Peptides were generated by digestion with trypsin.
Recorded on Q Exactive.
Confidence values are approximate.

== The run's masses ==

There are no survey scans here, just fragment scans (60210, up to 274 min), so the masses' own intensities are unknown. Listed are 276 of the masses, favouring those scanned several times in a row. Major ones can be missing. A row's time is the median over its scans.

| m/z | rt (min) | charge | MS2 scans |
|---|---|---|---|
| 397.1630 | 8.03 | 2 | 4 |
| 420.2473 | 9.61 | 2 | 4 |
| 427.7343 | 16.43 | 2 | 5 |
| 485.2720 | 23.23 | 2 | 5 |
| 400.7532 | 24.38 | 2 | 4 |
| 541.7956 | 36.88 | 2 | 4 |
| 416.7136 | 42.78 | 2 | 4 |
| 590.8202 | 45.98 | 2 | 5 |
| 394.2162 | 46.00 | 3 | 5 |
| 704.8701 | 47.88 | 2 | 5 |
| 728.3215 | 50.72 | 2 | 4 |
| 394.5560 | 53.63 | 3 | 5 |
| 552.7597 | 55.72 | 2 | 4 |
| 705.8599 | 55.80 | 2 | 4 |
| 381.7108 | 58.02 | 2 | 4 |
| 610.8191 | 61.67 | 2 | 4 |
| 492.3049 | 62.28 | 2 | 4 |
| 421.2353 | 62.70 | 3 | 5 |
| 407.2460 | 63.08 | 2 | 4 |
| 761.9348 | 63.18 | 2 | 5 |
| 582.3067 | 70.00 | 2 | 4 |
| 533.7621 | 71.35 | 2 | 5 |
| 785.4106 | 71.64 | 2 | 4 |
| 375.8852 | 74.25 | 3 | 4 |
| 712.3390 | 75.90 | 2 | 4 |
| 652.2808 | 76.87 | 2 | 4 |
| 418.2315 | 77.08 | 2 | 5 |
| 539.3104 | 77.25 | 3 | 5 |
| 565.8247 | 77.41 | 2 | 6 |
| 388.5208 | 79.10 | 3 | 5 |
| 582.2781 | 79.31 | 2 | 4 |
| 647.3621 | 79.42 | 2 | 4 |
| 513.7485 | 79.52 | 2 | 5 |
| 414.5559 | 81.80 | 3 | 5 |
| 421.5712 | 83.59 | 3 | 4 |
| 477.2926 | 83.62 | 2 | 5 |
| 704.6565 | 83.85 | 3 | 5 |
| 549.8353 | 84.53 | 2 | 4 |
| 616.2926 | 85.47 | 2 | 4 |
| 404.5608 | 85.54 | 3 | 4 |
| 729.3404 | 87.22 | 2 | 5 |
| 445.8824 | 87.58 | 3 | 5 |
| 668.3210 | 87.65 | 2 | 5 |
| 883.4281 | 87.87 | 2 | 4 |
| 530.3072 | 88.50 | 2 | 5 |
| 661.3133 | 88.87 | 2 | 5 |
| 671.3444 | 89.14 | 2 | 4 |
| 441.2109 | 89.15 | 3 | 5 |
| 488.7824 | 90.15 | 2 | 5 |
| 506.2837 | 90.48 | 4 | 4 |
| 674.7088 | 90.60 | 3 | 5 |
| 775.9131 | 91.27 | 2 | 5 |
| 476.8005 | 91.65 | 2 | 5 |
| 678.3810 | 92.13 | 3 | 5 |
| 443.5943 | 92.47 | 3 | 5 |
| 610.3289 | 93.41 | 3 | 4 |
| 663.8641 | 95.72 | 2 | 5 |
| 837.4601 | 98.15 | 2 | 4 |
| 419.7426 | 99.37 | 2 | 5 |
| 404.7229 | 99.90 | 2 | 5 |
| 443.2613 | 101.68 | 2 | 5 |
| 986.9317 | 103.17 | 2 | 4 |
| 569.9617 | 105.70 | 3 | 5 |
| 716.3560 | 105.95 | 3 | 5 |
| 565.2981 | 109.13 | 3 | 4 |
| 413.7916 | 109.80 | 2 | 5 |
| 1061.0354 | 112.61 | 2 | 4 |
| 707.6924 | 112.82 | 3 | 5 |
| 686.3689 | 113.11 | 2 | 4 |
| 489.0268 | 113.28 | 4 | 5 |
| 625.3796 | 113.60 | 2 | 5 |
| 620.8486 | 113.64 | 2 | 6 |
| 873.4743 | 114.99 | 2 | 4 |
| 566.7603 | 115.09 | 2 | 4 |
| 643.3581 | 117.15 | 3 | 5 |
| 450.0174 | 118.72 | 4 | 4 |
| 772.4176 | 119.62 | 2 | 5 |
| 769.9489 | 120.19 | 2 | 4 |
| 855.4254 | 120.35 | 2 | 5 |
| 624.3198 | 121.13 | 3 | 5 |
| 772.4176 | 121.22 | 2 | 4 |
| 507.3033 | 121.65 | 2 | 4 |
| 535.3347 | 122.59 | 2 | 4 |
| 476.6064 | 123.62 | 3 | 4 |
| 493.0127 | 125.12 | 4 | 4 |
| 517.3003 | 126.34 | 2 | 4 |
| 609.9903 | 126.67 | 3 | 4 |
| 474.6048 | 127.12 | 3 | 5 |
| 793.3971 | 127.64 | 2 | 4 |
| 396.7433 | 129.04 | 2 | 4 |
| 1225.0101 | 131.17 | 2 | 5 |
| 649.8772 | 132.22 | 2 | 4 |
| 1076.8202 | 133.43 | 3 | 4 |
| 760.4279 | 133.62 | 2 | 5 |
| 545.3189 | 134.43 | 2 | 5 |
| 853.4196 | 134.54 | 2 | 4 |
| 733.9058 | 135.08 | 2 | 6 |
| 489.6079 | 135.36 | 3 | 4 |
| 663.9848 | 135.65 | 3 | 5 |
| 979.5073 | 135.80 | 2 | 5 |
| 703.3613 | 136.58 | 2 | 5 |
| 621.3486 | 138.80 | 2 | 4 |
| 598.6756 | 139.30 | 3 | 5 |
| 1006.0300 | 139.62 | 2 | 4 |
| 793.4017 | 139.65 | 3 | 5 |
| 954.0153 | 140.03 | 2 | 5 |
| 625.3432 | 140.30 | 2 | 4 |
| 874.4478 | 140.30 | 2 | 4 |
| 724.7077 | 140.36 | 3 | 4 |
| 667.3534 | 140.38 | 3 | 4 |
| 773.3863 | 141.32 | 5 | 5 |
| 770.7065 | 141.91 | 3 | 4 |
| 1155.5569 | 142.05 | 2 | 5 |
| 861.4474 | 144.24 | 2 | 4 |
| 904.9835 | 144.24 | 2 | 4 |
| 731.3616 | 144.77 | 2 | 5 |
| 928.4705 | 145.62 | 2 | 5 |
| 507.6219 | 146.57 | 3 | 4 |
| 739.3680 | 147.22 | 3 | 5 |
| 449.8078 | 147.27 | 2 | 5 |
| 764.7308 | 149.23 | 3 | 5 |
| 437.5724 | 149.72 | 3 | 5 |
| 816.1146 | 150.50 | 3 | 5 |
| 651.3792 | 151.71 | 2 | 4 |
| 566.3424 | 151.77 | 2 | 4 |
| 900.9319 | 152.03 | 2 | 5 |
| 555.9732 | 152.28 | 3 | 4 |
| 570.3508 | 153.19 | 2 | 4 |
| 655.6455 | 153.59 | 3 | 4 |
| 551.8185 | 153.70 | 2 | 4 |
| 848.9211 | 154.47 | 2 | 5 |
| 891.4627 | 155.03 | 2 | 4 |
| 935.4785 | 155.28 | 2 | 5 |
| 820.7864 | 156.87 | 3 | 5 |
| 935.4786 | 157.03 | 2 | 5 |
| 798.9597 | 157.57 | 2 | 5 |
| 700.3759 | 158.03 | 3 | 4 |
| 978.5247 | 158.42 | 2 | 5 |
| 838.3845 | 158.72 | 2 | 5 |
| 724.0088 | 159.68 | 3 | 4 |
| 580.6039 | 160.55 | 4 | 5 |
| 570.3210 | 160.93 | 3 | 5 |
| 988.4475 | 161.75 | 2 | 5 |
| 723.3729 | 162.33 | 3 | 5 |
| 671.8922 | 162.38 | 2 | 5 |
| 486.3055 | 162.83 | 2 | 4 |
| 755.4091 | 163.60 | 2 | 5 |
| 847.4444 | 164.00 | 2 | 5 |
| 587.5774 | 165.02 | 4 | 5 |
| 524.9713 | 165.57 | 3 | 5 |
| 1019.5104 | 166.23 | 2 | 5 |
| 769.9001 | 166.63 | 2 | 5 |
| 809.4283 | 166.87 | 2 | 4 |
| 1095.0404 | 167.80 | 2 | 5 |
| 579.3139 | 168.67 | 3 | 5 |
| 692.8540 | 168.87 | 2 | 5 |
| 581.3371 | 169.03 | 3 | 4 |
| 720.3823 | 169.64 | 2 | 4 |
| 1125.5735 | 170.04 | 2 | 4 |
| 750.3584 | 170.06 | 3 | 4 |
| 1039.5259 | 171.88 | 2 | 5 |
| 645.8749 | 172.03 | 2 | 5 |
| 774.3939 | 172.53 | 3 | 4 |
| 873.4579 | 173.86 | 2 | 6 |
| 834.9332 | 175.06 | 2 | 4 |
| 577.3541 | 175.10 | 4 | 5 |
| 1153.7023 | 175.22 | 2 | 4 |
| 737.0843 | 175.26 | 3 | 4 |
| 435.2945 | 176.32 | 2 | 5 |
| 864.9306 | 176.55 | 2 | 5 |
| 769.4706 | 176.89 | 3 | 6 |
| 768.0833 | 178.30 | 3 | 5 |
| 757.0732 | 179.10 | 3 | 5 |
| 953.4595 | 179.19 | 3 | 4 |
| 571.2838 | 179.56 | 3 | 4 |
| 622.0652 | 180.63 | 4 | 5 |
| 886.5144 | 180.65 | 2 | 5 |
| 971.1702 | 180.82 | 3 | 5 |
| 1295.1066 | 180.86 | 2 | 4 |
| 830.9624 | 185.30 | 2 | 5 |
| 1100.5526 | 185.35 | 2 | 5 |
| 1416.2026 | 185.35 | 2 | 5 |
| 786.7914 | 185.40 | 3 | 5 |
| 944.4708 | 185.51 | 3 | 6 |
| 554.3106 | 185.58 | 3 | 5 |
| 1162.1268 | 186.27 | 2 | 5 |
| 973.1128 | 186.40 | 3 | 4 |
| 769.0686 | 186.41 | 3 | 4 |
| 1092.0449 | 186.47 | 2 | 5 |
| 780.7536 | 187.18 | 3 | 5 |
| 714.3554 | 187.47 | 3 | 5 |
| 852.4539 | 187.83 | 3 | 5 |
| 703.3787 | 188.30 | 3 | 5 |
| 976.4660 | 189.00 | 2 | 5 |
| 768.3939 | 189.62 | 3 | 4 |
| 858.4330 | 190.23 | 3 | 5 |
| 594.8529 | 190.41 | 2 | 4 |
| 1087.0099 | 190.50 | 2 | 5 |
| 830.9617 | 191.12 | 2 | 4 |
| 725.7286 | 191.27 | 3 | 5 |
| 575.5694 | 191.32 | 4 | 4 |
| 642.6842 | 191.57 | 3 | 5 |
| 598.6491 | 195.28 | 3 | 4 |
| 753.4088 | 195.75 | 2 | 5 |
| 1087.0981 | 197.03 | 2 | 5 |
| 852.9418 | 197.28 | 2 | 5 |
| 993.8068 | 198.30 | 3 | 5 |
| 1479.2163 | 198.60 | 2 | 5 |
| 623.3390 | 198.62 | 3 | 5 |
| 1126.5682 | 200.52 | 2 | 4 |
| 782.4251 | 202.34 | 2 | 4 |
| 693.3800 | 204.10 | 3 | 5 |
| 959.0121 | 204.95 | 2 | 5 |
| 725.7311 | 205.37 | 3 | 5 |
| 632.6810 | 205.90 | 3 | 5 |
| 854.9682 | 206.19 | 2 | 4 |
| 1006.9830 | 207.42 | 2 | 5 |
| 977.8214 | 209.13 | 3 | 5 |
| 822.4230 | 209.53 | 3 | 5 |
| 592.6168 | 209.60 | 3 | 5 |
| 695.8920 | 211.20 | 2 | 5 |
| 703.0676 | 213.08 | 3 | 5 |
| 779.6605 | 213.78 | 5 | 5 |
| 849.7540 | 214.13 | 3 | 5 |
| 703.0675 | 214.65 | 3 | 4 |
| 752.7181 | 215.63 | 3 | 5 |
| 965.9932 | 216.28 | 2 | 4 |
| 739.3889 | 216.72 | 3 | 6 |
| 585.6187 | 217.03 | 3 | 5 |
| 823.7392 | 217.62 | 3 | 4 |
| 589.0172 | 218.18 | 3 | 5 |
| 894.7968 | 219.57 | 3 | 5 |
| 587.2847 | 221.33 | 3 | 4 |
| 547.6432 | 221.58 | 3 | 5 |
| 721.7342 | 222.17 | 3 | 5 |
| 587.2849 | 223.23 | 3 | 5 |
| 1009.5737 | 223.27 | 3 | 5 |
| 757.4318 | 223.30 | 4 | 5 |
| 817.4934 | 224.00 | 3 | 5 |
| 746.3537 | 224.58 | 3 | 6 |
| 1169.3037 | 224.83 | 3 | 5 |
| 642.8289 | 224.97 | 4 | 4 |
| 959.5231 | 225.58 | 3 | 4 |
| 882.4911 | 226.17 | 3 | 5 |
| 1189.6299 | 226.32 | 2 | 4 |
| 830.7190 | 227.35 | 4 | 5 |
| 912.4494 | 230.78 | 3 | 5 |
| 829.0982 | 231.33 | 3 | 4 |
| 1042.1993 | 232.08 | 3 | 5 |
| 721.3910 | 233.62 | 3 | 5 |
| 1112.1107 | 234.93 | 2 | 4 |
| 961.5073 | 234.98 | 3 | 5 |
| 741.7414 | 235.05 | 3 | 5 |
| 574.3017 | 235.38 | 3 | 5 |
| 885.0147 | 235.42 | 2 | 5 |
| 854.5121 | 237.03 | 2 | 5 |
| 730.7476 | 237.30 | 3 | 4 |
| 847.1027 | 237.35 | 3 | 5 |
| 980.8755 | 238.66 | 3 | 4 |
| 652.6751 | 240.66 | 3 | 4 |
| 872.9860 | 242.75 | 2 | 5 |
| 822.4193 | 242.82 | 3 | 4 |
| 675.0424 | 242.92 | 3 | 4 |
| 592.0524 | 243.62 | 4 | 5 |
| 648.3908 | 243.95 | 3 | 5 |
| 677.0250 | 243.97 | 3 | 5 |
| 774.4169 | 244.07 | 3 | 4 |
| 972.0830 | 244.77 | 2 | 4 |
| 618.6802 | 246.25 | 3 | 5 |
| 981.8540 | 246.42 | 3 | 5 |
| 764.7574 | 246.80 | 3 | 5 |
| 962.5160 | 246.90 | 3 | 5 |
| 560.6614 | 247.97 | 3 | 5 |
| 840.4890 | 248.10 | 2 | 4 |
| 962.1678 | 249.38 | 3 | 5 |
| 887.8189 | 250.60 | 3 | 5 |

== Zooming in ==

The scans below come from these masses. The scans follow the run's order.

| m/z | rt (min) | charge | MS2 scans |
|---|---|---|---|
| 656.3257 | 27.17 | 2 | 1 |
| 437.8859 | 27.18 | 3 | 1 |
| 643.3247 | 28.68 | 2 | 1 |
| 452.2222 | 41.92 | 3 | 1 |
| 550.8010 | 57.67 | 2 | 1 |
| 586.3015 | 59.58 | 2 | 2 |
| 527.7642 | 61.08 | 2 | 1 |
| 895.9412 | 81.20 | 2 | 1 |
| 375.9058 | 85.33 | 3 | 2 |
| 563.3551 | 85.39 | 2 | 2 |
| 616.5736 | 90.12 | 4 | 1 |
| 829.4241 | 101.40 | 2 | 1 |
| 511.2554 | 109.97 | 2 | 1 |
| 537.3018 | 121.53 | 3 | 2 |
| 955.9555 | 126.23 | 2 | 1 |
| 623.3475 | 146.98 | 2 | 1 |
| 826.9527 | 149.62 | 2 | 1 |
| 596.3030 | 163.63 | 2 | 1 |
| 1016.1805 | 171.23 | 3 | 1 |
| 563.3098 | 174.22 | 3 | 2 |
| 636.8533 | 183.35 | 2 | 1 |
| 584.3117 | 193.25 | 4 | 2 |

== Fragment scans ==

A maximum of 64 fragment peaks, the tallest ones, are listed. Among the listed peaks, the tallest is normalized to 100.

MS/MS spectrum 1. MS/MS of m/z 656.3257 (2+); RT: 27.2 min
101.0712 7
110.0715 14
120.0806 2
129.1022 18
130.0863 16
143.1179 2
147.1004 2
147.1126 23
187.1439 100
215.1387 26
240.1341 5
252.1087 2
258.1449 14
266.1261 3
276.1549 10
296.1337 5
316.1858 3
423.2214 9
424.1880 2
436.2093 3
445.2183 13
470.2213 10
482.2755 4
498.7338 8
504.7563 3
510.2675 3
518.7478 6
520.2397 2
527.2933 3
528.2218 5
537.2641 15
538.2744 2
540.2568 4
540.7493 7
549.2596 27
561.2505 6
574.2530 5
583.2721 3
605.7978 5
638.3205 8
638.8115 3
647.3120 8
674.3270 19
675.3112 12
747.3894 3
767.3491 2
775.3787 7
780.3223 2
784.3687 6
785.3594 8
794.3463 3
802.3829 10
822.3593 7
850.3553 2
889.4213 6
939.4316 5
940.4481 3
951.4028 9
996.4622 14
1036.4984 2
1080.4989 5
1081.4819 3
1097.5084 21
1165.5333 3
Labelled peaks: imm. Q = 101.07, imm. H = 110.07, imm. F = 120.08, y(1)-H2O = 129.10, y(1)-NH3 = 130.09, y(1) = 147.11, a(2) = 187.14, b(2) = 215.14, int(HN) = 252.11, y(2)-H2O = 258.14, int(HQ) = 266.13, y(2) = 276.15, int(TGH) = 296.13, b(3) = 316.19, y(3) = 423.22, b(8)-H2O^2 = 436.21, b(8)^2 = 445.22, y(7)^2 = 470.22, y(8)^2 = 498.73, b(5) = 510.27, b(9)^2 = 518.75, y(4)-NH3 = 520.24, int(HNFE) = 528.22, y(4) = 537.26, y(9)-H2O^2 = 540.26, y(9)-NH3^2 = 540.75, y(9)^2 = 549.26, b(10)^2 = 583.27, y(10)^2 = 605.80, b(6) = 638.32, precursor-H2O^2 = 647.31, y(5) = 674.33, a(7) = 747.39, b(7) = 775.38, y(6)-H2O = 784.37, y(6)-NH3 = 785.36, y(6) = 802.38, b(8) = 889.42, y(7) = 939.43, y(8) = 996.46, b(9) = 1036.50, y(9)-NH3 = 1080.50, y(9) = 1097.51, b(10) = 1165.53
Interpretation: TLTGHQHNFEK
ID confidence: almost certain

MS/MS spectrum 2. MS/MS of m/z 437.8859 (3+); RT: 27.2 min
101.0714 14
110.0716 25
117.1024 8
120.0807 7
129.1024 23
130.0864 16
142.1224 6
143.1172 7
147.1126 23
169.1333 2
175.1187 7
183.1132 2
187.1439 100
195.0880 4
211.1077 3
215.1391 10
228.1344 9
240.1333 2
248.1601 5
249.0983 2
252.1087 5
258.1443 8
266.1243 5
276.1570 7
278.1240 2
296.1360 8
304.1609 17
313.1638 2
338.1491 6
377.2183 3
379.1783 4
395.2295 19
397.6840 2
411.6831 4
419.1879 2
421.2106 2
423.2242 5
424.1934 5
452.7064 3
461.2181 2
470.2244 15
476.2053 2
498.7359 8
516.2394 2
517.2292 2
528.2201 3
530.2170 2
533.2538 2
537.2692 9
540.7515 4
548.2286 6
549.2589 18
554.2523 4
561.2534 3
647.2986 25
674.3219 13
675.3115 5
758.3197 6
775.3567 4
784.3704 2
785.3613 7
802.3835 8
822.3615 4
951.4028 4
Same neutral mass as scan 1, at another charge and at about the same time. Shared peaks include scan 1's y(2), y(3), y(4), y(5), y(6), y(7)^2, y(8)^2 and y(9)^2.
Labelled peaks: imm. Q = 101.07, imm. H = 110.07, imm. F = 120.08, y(1)-H2O = 129.10, y(1)-NH3 = 130.09, y(1) = 147.11, a(2) = 187.14, int(GH) = 195.09, b(2) = 215.14, int(HN) = 252.11, y(2)-H2O = 258.14, int(HQ) = 266.12, y(2) = 276.16, int(TGH-H2O) = 278.12, int(TGH) = 296.14, y(3) = 423.22, int(TGHQ) = 424.19, y(7)-H2O^2 = 461.22, y(7)^2 = 470.22, y(8)^2 = 498.74, int(HQHN) = 517.23, int(HNFE) = 528.22, y(4) = 537.27, y(9)-NH3^2 = 540.75, y(9)^2 = 549.26, y(5) = 674.32, y(6)-H2O = 784.37, y(6)-NH3 = 785.36, y(6) = 802.38
Interpretation: TLTGHQHNFEK
ID confidence: almost certain

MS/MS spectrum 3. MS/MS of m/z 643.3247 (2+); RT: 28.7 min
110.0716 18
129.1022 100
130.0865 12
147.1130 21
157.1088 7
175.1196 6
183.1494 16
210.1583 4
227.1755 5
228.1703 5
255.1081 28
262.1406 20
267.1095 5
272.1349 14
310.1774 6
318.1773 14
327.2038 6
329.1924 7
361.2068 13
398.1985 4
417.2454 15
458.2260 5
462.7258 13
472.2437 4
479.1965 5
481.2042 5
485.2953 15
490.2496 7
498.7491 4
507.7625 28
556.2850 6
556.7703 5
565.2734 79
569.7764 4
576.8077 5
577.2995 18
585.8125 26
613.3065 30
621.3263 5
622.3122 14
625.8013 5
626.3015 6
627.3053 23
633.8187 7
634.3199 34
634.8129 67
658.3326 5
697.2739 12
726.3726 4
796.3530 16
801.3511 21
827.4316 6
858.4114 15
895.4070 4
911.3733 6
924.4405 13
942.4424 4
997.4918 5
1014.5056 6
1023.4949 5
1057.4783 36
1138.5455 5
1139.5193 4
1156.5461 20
Labelled peaks: imm. H = 110.07, y(1)-H2O = 129.10, y(1)-NH3 = 130.09, y(1) = 147.11, b(2)-H2O = 210.16, b(2) = 228.17, y(2) = 262.14, y(3) = 361.21, b(7)^2 = 398.20, b(4) = 458.23, b(8)^2 = 462.73, y(4)-H2O = 472.24, int(HEVD) = 481.20, y(4) = 490.25, b(10)^2 = 569.78, y(5) = 627.31, precursor-H2O^2 = 633.82, precursor-NH3^2 = 634.32, b(6) = 658.33, y(6) = 726.37, y(7) = 827.43, b(8) = 924.44, y(8) = 942.44, b(9) = 1023.49, y(9) = 1057.48, b(10) = 1138.55, y(10)-NH3 = 1139.52, y(10) = 1156.55
Interpretation: KVDDTVHEVDK isolated at M+1
ID confidence: almost certain

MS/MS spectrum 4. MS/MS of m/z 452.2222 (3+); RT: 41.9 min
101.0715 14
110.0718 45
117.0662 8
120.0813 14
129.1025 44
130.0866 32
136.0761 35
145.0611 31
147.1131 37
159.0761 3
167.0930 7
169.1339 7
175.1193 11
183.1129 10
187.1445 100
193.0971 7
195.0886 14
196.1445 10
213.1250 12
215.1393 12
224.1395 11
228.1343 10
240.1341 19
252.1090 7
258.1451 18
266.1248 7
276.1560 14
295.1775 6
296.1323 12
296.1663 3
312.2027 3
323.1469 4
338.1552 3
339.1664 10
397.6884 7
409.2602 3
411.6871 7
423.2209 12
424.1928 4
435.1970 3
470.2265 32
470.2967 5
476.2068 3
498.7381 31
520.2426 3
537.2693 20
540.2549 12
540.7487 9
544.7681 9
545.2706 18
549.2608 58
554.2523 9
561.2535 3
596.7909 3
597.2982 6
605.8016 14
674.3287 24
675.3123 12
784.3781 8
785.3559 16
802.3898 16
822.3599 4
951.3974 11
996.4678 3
Against scan 1, this peptide measures about 43.01 Da heavier. Recurring here: scan 1's y(4), y(5), y(6), y(7)^2, y(8), y(8)^2, y(9)^2 and y(10)^2. Shifted by that mass, divided by the ion's charge: scan 1's b(2) to 258.15, b(9)^2 to 540.25.
Labelled peaks: imm. Q = 101.07, imm. H = 110.07, a(1) = 117.07, imm. F = 120.08, y(1)-H2O = 129.10, y(1)-NH3 = 130.09, b(1) = 145.06, y(1) = 147.11, int(TG) = 159.08, int(GH-CO) = 167.09, int(LT-CO) = 187.14, int(GH) = 195.09, int(LT) = 215.14, b(2)-H2O = 240.13, int(HN) = 252.11, b(2) = 258.15, int(HQ) = 266.12, y(2) = 276.16, int(GHQ) = 323.15, y(3) = 423.22, int(TGHQ) = 424.19, y(7)^2 = 470.23, y(8)^2 = 498.74, y(4)-NH3 = 520.24, y(4) = 537.27, b(9)^2 = 540.25, y(9)-NH3^2 = 540.75, y(9)^2 = 549.26, y(10)^2 = 605.80, y(5) = 674.33, y(6)-H2O = 784.38, y(6)-NH3 = 785.36, y(6) = 802.39, y(8) = 996.47
Interpretation: [Carbamyl]-TLTGHQHNFEK
ID confidence: highly likely

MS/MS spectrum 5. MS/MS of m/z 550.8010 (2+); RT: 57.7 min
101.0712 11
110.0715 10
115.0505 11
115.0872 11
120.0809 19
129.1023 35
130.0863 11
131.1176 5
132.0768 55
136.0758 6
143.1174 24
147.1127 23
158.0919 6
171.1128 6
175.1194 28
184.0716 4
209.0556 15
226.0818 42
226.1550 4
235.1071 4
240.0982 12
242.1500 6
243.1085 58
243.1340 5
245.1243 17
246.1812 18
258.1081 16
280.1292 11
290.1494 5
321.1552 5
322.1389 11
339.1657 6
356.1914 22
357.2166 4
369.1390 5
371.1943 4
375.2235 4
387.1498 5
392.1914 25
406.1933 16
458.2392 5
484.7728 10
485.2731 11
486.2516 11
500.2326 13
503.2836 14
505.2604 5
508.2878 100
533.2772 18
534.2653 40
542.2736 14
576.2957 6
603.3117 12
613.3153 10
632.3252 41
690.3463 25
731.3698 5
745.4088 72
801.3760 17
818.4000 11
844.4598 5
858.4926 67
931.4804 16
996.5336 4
Labelled peaks: imm. Q = 101.07, y(1)-H2O = 129.10, y(1)-NH3 = 130.09, y(1) = 147.11, b(2)-NH3 = 226.08, b(2) = 243.11, y(2) = 246.18, b(3)-NH3 = 339.17, b(3) = 356.19, y(3)-H2O = 357.22, int(EQE-H2O) = 369.14, int(LEQ) = 371.19, y(3) = 375.22, int(EQE) = 387.15, y(8)-H2O^2 = 484.77, y(4)-H2O = 485.27, y(4)-NH3 = 486.25, int(LEQE) = 500.23, y(4) = 503.28, y(5) = 632.33, y(6) = 745.41, y(7) = 858.49
Interpretation: NQLLEQEVK
ID confidence: almost certain

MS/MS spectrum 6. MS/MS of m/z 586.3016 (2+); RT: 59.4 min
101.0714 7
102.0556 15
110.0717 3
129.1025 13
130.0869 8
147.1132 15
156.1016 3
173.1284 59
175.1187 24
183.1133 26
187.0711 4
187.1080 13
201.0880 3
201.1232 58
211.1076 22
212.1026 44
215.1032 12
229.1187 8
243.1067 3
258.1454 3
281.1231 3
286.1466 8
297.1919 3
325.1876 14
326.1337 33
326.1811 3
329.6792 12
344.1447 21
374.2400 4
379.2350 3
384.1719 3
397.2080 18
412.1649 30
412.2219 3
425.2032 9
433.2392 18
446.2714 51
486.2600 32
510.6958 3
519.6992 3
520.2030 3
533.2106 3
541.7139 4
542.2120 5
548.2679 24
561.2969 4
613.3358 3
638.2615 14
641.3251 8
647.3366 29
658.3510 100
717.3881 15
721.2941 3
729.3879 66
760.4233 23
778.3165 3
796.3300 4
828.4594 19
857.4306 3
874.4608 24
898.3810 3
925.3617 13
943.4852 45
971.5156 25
Labelled peaks: a(1) = 102.06, y(1) = 175.12, int(VD-CO) = 187.11, a(2) = 201.12, b(2)-H2O = 211.11, int(VD) = 215.10, b(2) = 229.12, b(3)-H2O = 326.13, y(6)^2 = 329.68, b(3) = 344.14, b(4)-H2O = 425.20, y(4) = 446.27, y(5) = 561.30, y(6)-NH3 = 641.33, y(6) = 658.35, y(7) = 729.39, y(8) = 828.46, y(9) = 943.49
Interpretation: EVDVAPDGTIR
ID confidence: almost certain

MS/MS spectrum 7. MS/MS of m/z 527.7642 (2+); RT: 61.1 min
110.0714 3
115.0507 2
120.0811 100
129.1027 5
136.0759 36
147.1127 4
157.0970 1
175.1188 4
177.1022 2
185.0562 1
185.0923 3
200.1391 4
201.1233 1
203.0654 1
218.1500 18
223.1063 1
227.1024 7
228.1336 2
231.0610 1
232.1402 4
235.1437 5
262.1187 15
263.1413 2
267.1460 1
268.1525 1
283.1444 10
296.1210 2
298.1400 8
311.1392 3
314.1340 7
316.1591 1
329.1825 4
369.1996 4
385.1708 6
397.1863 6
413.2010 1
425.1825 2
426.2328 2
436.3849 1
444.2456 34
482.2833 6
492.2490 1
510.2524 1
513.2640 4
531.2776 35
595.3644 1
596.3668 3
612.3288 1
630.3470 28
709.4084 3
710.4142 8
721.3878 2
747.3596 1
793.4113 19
Labelled peaks: b(2) = 115.05, imm. F = 120.08, y(1)-H2O = 129.10, imm. Y = 136.08, y(1) = 147.11, int(SP-CO) = 157.10, int(SP) = 185.09, y(2)-H2O = 200.14, y(2)-NH3 = 201.12, y(2) = 218.15, int(PE) = 227.10, int(YV-CO) = 235.14, b(3) = 262.12, int(YV) = 263.14, int(FY-CO) = 283.14, int(PEA) = 298.14, int(FY) = 311.14, int(SPE) = 314.13, y(3)-H2O = 329.18, int(SPEA) = 385.17, a(4) = 397.19, int(VSPE) = 413.20, b(4) = 425.18, y(4)-H2O = 426.23, y(4) = 444.25, y(5)-H2O = 513.26, y(5) = 531.28, y(6) = 630.35, y(7) = 793.41
Interpretation: GGFYVSPEAK
ID confidence: almost certain

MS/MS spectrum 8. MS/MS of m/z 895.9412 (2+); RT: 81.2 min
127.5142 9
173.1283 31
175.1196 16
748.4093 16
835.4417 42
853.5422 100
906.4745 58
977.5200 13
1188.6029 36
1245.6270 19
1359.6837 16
Labelled peaks: a(2) = 173.13, y(1) = 175.12, y(6) = 748.41, y(7) = 835.44, y(8) = 906.47, y(9) = 977.52, y(11) = 1188.60, y(12) = 1245.63, y(14) = 1359.68
Interpretation: SLSGSGGGPNAASAQQFVR
ID confidence: highly likely

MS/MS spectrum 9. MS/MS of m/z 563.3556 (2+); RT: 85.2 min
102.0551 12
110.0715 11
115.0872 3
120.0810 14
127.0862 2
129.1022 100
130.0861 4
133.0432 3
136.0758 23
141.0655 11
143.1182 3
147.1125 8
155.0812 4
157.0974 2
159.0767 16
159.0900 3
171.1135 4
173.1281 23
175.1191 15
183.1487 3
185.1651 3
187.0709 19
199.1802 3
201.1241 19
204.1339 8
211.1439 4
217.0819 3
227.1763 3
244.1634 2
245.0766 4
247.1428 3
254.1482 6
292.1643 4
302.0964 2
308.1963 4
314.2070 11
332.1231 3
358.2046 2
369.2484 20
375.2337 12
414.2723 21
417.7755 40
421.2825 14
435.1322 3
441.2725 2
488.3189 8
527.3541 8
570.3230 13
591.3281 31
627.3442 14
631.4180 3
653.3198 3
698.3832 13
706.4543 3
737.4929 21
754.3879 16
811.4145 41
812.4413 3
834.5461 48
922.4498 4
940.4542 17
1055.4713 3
Labelled peaks: y(1)-H2O = 129.10, y(1)-NH3 = 130.09, imm. Y = 136.08, y(1) = 147.11, y(2) = 204.13, b(2) = 292.16, int(PPI) = 308.20, y(7)^2 = 369.25, y(4) = 414.27, y(8)^2 = 417.78, int(PPIL) = 421.28, y(5) = 527.35, int(PPILPI) = 631.42, y(7) = 737.49, y(8) = 834.55
Interpretation: YKPPILPIGK
ID confidence: almost certain

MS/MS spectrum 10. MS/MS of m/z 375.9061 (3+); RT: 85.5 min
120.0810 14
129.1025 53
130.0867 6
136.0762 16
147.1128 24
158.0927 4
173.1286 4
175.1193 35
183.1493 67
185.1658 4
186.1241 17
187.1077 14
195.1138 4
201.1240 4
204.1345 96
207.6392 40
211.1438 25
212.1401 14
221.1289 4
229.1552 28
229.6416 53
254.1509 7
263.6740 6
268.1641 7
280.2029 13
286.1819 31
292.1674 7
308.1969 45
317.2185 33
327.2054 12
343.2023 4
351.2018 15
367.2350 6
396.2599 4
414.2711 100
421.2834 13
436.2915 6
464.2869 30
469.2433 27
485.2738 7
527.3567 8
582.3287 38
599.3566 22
The same neutral mass as scan 9, in a different charge state and at about the same time. Shared peaks include scan 9's b(2), y(1), y(2), y(4) and y(5).
Labelled peaks: y(1)-H2O = 129.10, y(1)-NH3 = 130.09, imm. Y = 136.08, y(1) = 147.11, int(PI-CO) = 183.15, y(2)-H2O = 186.12, y(2)-NH3 = 187.11, b(3)^2 = 195.11, y(2) = 204.13, y(4)^2 = 207.64, int(PI) = 211.14, int(PIG) = 268.16, b(2) = 292.17, int(PPI) = 308.20, y(3) = 317.22, y(4)-H2O = 396.26, y(4) = 414.27, int(PPIL) = 421.28, int(KPPI) = 436.29, b(4)-NH3 = 469.24, y(5) = 527.36, b(5)-NH3 = 582.33, b(5) = 599.36
Interpretation: YKPPILPIGK
ID confidence: almost certain

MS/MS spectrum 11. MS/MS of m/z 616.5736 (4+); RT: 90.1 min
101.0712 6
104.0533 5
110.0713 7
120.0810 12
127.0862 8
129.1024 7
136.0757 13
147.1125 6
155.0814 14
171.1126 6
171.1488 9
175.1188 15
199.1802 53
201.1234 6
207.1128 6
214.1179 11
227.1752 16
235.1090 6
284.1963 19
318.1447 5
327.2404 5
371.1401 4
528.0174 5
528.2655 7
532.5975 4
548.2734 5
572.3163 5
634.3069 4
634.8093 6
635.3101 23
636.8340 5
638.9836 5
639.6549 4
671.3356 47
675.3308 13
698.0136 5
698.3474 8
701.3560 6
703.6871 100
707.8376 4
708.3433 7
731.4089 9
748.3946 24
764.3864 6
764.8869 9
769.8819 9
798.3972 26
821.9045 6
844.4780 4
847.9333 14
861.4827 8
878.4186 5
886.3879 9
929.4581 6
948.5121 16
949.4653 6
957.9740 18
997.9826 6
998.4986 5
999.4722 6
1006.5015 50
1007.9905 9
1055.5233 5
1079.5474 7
Labelled peaks: imm. Q = 101.07, imm. H = 110.07, int(PG-CO) = 127.09, imm. Y = 136.08, int(PG) = 155.08, int(IG) = 171.11, y(1) = 175.12, a(2) = 199.18, b(2) = 227.18, b(3) = 284.20, int(PGY) = 318.14, y(14)^3 = 532.60, y(10)^2 = 572.32, y(11)^2 = 636.83, y(17)^3 = 638.98, y(18)^3 = 671.34, y(12)^2 = 701.36, y(19)^3 = 703.69, y(13)^2 = 769.88, y(14)^2 = 798.40, y(15)^2 = 847.93, y(16)^2 = 929.46, y(17)-NH3^2 = 949.47, y(17)^2 = 957.97, y(18)-NH3^2 = 997.98, y(18)^2 = 1006.50
Interpretation: LIGAPPGYVGHEEGGQLTEQVRR
ID confidence: almost certain

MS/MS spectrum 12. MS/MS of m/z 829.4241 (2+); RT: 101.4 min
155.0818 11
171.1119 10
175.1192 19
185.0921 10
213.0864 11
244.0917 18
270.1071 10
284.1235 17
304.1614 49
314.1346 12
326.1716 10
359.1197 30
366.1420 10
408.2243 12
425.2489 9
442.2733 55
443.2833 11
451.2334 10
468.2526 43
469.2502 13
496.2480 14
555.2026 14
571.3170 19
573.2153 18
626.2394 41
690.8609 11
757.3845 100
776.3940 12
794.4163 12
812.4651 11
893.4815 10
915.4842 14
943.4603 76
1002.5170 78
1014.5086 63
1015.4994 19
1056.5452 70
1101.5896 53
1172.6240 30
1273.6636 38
Labelled peaks: none made
Interpretation: unidentified

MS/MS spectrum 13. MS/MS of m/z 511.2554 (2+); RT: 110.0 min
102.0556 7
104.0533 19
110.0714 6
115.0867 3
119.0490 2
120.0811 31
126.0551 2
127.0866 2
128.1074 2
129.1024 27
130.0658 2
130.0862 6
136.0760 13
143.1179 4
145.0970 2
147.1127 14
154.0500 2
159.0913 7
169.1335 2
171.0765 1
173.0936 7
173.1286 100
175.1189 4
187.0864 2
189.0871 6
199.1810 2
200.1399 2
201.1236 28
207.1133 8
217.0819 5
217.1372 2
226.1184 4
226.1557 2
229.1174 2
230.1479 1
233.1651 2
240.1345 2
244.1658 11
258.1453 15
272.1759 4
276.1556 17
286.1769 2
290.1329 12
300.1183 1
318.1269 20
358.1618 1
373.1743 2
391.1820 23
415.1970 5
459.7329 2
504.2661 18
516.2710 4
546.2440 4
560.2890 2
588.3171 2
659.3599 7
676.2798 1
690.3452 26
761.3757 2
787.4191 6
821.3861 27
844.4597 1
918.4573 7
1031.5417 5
Labelled peaks: imm. E = 102.06, imm. M = 104.05, y(1)-H2O = 129.10, y(1)-NH3 = 130.09, y(1) = 147.11, imm. W = 159.09, a(2) = 173.13, b(2) = 201.12, int(ID) = 229.12, y(2)-H2O = 258.15, y(2) = 276.16, int(MW-CO) = 290.13, int(MW) = 318.13, int(IDE) = 358.16, y(3)-H2O = 373.17, y(3) = 391.18, int(WID) = 415.20, y(4) = 504.27, y(5) = 690.35, y(6) = 821.39
Interpretation: SLMWIDEK
ID confidence: almost certain

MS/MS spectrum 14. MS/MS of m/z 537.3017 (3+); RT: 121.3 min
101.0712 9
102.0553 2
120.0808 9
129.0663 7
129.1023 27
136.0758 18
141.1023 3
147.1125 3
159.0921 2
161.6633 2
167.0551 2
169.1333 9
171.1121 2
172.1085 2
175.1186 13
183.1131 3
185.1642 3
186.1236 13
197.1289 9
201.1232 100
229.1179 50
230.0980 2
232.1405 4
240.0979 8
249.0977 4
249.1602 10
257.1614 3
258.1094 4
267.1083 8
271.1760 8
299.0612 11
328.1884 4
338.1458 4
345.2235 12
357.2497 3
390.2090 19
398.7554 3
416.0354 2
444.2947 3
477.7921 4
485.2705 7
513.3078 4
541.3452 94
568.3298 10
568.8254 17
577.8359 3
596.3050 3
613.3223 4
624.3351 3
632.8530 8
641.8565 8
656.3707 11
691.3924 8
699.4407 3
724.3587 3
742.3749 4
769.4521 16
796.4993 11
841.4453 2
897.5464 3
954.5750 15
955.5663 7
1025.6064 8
Labelled peaks: imm. Q = 101.07, imm. E = 102.06, int(AG) = 129.07, int(PV-CO) = 169.13, int(IG) = 171.11, y(1) = 175.12, int(GK) = 186.12, int(PV) = 197.13, a(2) = 201.12, b(2) = 229.12, y(2) = 232.14, int(EQ-H2O) = 240.10, int(AGK) = 257.16, int(EQ) = 258.11, y(5)^2 = 271.18, b(3) = 328.19, y(3) = 345.22, y(4) = 444.29, y(9)^2 = 477.79, y(10)^2 = 513.31, y(5) = 541.35, y(11)-H2O^2 = 568.33, y(11)-NH3^2 = 568.83, b(12)-H2O^2 = 624.34, y(12)-H2O^2 = 632.85, y(12)^2 = 641.86, y(6) = 656.37, y(13)^2 = 691.39, y(7) = 769.45, b(8) = 841.45, y(8) = 897.55, y(9) = 954.58, y(10) = 1025.61
Interpretation: DLVEQAGKLDPVIGR
ID confidence: almost certain

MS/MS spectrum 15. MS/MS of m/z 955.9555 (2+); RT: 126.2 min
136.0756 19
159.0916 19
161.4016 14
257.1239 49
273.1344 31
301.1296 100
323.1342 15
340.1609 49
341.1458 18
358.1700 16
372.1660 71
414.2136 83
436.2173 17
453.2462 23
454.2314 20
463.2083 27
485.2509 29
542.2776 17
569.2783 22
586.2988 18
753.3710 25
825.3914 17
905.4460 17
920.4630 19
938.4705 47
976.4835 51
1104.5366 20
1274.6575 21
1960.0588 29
Labelled peaks: imm. Y = 136.08, y(4) = 463.21, y(8) = 905.45, y(9) = 976.48, y(10) = 1104.54, y(12) = 1274.66
Interpretation: IYDDEGLQASELIGC[Carbamidomethyl]AR isolated at M+1
ID confidence: highly likely

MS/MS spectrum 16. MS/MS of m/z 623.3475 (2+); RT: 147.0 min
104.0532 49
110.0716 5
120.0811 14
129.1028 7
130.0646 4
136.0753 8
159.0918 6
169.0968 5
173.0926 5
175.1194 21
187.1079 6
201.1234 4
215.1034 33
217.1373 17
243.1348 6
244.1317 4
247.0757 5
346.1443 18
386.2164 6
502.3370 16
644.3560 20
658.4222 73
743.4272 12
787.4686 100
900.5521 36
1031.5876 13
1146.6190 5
Labelled peaks: imm. M = 104.05, y(1) = 175.12, a(2) = 187.11, int(VT) = 201.12, b(2) = 215.10, int(LE) = 243.13, int(DM) = 247.08, b(3) = 346.14, y(4) = 502.34, y(6) = 658.42, y(7) = 787.47, y(8) = 900.55, y(9) = 1031.59, y(10) = 1146.62
Interpretation: VDMLEGVTILR
ID confidence: almost certain

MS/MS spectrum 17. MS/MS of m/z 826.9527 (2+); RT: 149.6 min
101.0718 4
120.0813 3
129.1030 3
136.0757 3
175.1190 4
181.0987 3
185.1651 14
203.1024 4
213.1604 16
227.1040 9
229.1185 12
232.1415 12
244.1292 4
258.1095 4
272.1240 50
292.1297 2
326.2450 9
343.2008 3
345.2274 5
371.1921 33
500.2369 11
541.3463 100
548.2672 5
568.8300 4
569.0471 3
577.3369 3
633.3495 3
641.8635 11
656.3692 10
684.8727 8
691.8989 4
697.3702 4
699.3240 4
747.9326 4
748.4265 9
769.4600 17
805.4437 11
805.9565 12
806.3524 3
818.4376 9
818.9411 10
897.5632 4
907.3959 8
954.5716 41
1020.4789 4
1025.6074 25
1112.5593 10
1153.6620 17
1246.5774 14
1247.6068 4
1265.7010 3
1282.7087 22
Compared with scan 14, this peptide measures about 43.01 Da heavier. Shared peaks include that scan's y(3), y(5), y(6), y(7), y(8), y(9), y(10) and y(12)^2. Moved by the same mass: that scan's b(2) to 272.12, b(3) to 371.19.
Labelled peaks: imm. Q = 101.07, y(1) = 175.12, int(LV-CO) = 185.17, int(LV) = 213.16, int(VE) = 229.12, y(2) = 232.14, a(2) = 244.13, int(EQ) = 258.11, b(2) = 272.12, a(3) = 343.20, y(3) = 345.23, b(3) = 371.19, b(4) = 500.24, y(5) = 541.35, b(10)-NH3^2 = 548.27, y(11)-NH3^2 = 568.83, y(11)^2 = 577.34, y(12)-NH3^2 = 633.35, y(12)^2 = 641.86, y(6) = 656.37, b(6) = 699.32, y(14)^2 = 747.93, y(7) = 769.46, precursor-NH3^2 = 818.44, precursor-NH3^2 13C = 818.94, y(8) = 897.56, y(9) = 954.57, y(10) = 1025.61, b(10) = 1112.56, y(11) = 1153.66, y(12)-NH3 = 1265.70, y(12) = 1282.71
Interpretation: [Carbamyl]-DLVEQAGKLDPVIGR
ID confidence: highly likely

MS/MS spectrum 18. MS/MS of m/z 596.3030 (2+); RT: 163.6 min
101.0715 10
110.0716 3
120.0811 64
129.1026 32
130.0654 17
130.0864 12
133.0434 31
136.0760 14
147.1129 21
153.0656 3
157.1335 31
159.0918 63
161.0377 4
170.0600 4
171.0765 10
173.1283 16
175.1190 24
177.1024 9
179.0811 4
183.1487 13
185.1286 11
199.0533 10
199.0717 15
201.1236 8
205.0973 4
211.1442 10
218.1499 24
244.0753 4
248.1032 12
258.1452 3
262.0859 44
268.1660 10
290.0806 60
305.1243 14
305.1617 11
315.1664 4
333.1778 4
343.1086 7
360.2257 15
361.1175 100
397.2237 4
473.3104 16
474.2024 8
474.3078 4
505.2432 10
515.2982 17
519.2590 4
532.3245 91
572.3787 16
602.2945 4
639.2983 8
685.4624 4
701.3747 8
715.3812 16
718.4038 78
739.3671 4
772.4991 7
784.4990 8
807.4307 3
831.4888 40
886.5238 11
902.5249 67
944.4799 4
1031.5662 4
Labelled peaks: imm. F = 120.08, a(1) = 133.04, int(AL-CO) = 157.13, imm. W = 159.09, y(1) = 175.12, int(PI-CO) = 183.15, int(AL) = 185.13, int(PI) = 211.14, a(2) = 262.09, b(2) = 290.08, y(2)-NH3 = 305.16, b(3)-H2O = 343.11, b(3) = 361.12, int(LWP) = 397.22, b(4) = 474.20, y(4)-NH3 = 515.30, y(4) = 532.32, y(5)-NH3 = 701.37, y(5) = 718.40, y(6) = 831.49, y(7) = 902.52, y(8) = 1031.57
Interpretation: C[Carbamidomethyl]EALWPIFR
ID confidence: almost certain
Probably co-isolated: NKFDPLWNSLVIGGVK (3+), giving y(1) = 147.11, y(4) = 360.23, y(5) = 473.31, b(4) = 505.24, y(6) = 572.38, b(5) = 602.29, y(7) = 685.46, b(6) = 715.38

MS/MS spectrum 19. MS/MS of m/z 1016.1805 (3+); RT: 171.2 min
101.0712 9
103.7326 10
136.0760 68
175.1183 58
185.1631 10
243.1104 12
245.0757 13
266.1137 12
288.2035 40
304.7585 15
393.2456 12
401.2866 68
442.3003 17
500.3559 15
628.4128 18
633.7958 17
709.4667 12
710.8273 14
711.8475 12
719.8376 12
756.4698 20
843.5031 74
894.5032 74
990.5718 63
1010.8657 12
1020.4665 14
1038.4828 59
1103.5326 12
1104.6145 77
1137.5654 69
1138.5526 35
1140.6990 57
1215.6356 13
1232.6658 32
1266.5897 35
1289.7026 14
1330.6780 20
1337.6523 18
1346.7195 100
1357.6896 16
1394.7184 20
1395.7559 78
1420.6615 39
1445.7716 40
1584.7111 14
Labelled peaks: imm. Q = 101.07, imm. Y = 136.08, y(1) = 175.12, int(NQ) = 243.11, y(2) = 288.20, y(3) = 401.29, y(4) = 500.36, y(5) = 628.41, y(6) = 756.47, y(7) = 843.50, y(8) = 990.57, b(19)-NH3^2 = 1020.47, y(9) = 1104.61, y(10)-NH3 = 1215.64, y(10) = 1232.67, y(11) = 1346.72
Interpretation: DDINSAHSLAVEATYINQNFSQQVLLR
ID confidence: highly likely

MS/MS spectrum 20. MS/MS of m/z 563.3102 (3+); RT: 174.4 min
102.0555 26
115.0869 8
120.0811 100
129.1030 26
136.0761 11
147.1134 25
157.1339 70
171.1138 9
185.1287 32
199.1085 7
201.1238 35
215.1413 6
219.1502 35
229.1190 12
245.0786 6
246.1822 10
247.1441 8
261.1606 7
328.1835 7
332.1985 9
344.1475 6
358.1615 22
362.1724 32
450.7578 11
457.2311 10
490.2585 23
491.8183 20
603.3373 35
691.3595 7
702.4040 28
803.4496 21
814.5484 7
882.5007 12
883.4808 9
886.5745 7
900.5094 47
Labelled peaks: imm. E = 102.06, imm. F = 120.08, y(1)-H2O = 129.10, y(1) = 147.11, a(2) = 157.13, int(PT-CO) = 171.11, b(2) = 185.13, int(PT) = 199.11, int(TV) = 201.12, int(FV-CO) = 219.15, int(DL) = 229.12, int(DE) = 245.08, y(2) = 246.18, int(FV) = 247.14, int(LF) = 261.16, b(3) = 332.20, int(DEV) = 344.15, int(DLE) = 358.16, int(FVD) = 362.17, y(8)^2 = 450.76, int(VDLE) = 457.23, y(4) = 490.26, y(5) = 603.34, y(6) = 702.40, y(7) = 803.45, y(8)-H2O = 882.50, y(8)-NH3 = 883.48, y(8) = 900.51
Interpretation: ALFVDLEPTVIDEVK
ID confidence: almost certain

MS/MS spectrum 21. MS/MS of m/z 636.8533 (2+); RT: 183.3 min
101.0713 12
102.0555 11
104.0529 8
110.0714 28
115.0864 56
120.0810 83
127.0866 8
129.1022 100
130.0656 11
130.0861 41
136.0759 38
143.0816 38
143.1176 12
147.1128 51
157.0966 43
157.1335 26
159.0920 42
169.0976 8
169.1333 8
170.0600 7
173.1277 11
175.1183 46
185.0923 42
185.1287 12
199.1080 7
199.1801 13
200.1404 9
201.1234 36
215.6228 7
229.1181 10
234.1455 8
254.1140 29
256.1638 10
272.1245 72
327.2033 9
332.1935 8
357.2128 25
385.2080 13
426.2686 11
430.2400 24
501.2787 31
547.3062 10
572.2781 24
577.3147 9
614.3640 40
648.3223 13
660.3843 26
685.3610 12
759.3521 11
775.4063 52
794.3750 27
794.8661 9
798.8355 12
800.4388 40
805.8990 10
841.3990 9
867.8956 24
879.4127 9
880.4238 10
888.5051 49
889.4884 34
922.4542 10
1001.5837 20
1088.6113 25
Labelled peaks: imm. Q = 101.07, imm. M = 104.05, a(2) = 157.10, y(1) = 175.12, b(2) = 185.09, b(3)-H2O = 254.11, b(3) = 272.12, a(4) = 357.21, b(4) = 385.21, y(4) = 547.31, y(5) = 660.38, y(6) = 775.41, y(7) = 888.51, y(8) = 1001.58, y(9) = 1088.61
Interpretation: SPSLLDLIQMR
ID confidence: almost certain

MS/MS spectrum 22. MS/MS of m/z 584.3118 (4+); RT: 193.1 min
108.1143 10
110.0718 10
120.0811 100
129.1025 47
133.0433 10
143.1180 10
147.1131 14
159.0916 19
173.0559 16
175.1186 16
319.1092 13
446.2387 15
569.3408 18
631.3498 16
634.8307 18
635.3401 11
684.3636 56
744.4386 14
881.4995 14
Labelled peaks: imm. H = 110.07, imm. C(cam) = 133.04, y(1) = 175.12, y(4) = 446.24, y(6) = 631.35, y(11)^2 = 634.83, y(12)^2 = 684.36, y(7) = 744.44, y(8) = 881.50
Interpretation: DPETLANLIVC[Carbamidomethyl]NLHLGKPSSR
ID confidence: highly likely

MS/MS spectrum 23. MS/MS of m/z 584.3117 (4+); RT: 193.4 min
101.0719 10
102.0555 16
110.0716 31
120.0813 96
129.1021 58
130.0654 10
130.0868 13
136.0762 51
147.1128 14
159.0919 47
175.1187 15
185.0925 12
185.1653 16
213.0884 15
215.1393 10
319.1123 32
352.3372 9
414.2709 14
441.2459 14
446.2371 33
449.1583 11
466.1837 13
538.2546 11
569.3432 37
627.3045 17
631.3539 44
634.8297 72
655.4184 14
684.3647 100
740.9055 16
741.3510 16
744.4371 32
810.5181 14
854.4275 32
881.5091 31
Same precursor as scan 22 and at about the same time. Recurring here: that scan's y(1), y(4), y(6), y(7), y(8), y(11)^2 and y(12)^2.
Labelled peaks: imm. E = 102.06, imm. H = 110.07, y(1) = 175.12, a(2) = 185.09, b(2) = 213.09, int(TL) = 215.14, y(8)^2 = 441.25, y(4) = 446.24, b(5)-H2O = 538.25, b(6) = 627.30, y(6) = 631.35, y(11)^2 = 634.83, y(12)^2 = 684.36, y(13)^2 = 740.91, b(7) = 741.35, y(7) = 744.44, b(8) = 854.43, y(8) = 881.51
Interpretation: DPETLANLIVC[Carbamidomethyl]NLHLGKPSSR
ID confidence: almost certain

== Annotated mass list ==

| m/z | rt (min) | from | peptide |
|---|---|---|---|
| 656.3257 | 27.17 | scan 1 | TLTGHQHNFEK |
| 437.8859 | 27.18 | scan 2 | TLTGHQHNFEK |
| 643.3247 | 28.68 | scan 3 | KVDDTVHEVDK isolated at M+1 |
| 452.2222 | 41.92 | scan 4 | [Carbamyl]-TLTGHQHNFEK |
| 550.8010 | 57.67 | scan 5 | NQLLEQEVK |
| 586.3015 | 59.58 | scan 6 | EVDVAPDGTIR |
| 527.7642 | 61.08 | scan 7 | GGFYVSPEAK |
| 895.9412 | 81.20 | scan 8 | SLSGSGGGPNAASAQQFVR |
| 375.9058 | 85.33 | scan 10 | YKPPILPIGK |
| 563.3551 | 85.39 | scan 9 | YKPPILPIGK |
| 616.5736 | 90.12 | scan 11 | LIGAPPGYVGHEEGGQLTEQVRR |
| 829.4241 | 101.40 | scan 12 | unknown |
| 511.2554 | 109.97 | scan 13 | SLMWIDEK |
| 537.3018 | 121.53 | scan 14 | DLVEQAGKLDPVIGR |
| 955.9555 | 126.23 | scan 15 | IYDDEGLQASELIGC[Carbamidomethyl]AR isolated at M+1 |
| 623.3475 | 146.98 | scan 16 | VDMLEGVTILR |
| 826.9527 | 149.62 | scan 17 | [Carbamyl]-DLVEQAGKLDPVIGR |
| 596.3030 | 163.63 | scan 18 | C[Carbamidomethyl]EALWPIFR |
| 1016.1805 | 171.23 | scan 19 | DDINSAHSLAVEATYINQNFSQQVLLR |
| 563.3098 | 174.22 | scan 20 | ALFVDLEPTVIDEVK |
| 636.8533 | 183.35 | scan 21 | SPSLLDLIQMR |
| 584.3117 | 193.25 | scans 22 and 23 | DPETLANLIVC[Carbamidomethyl]NLHLGKPSSR |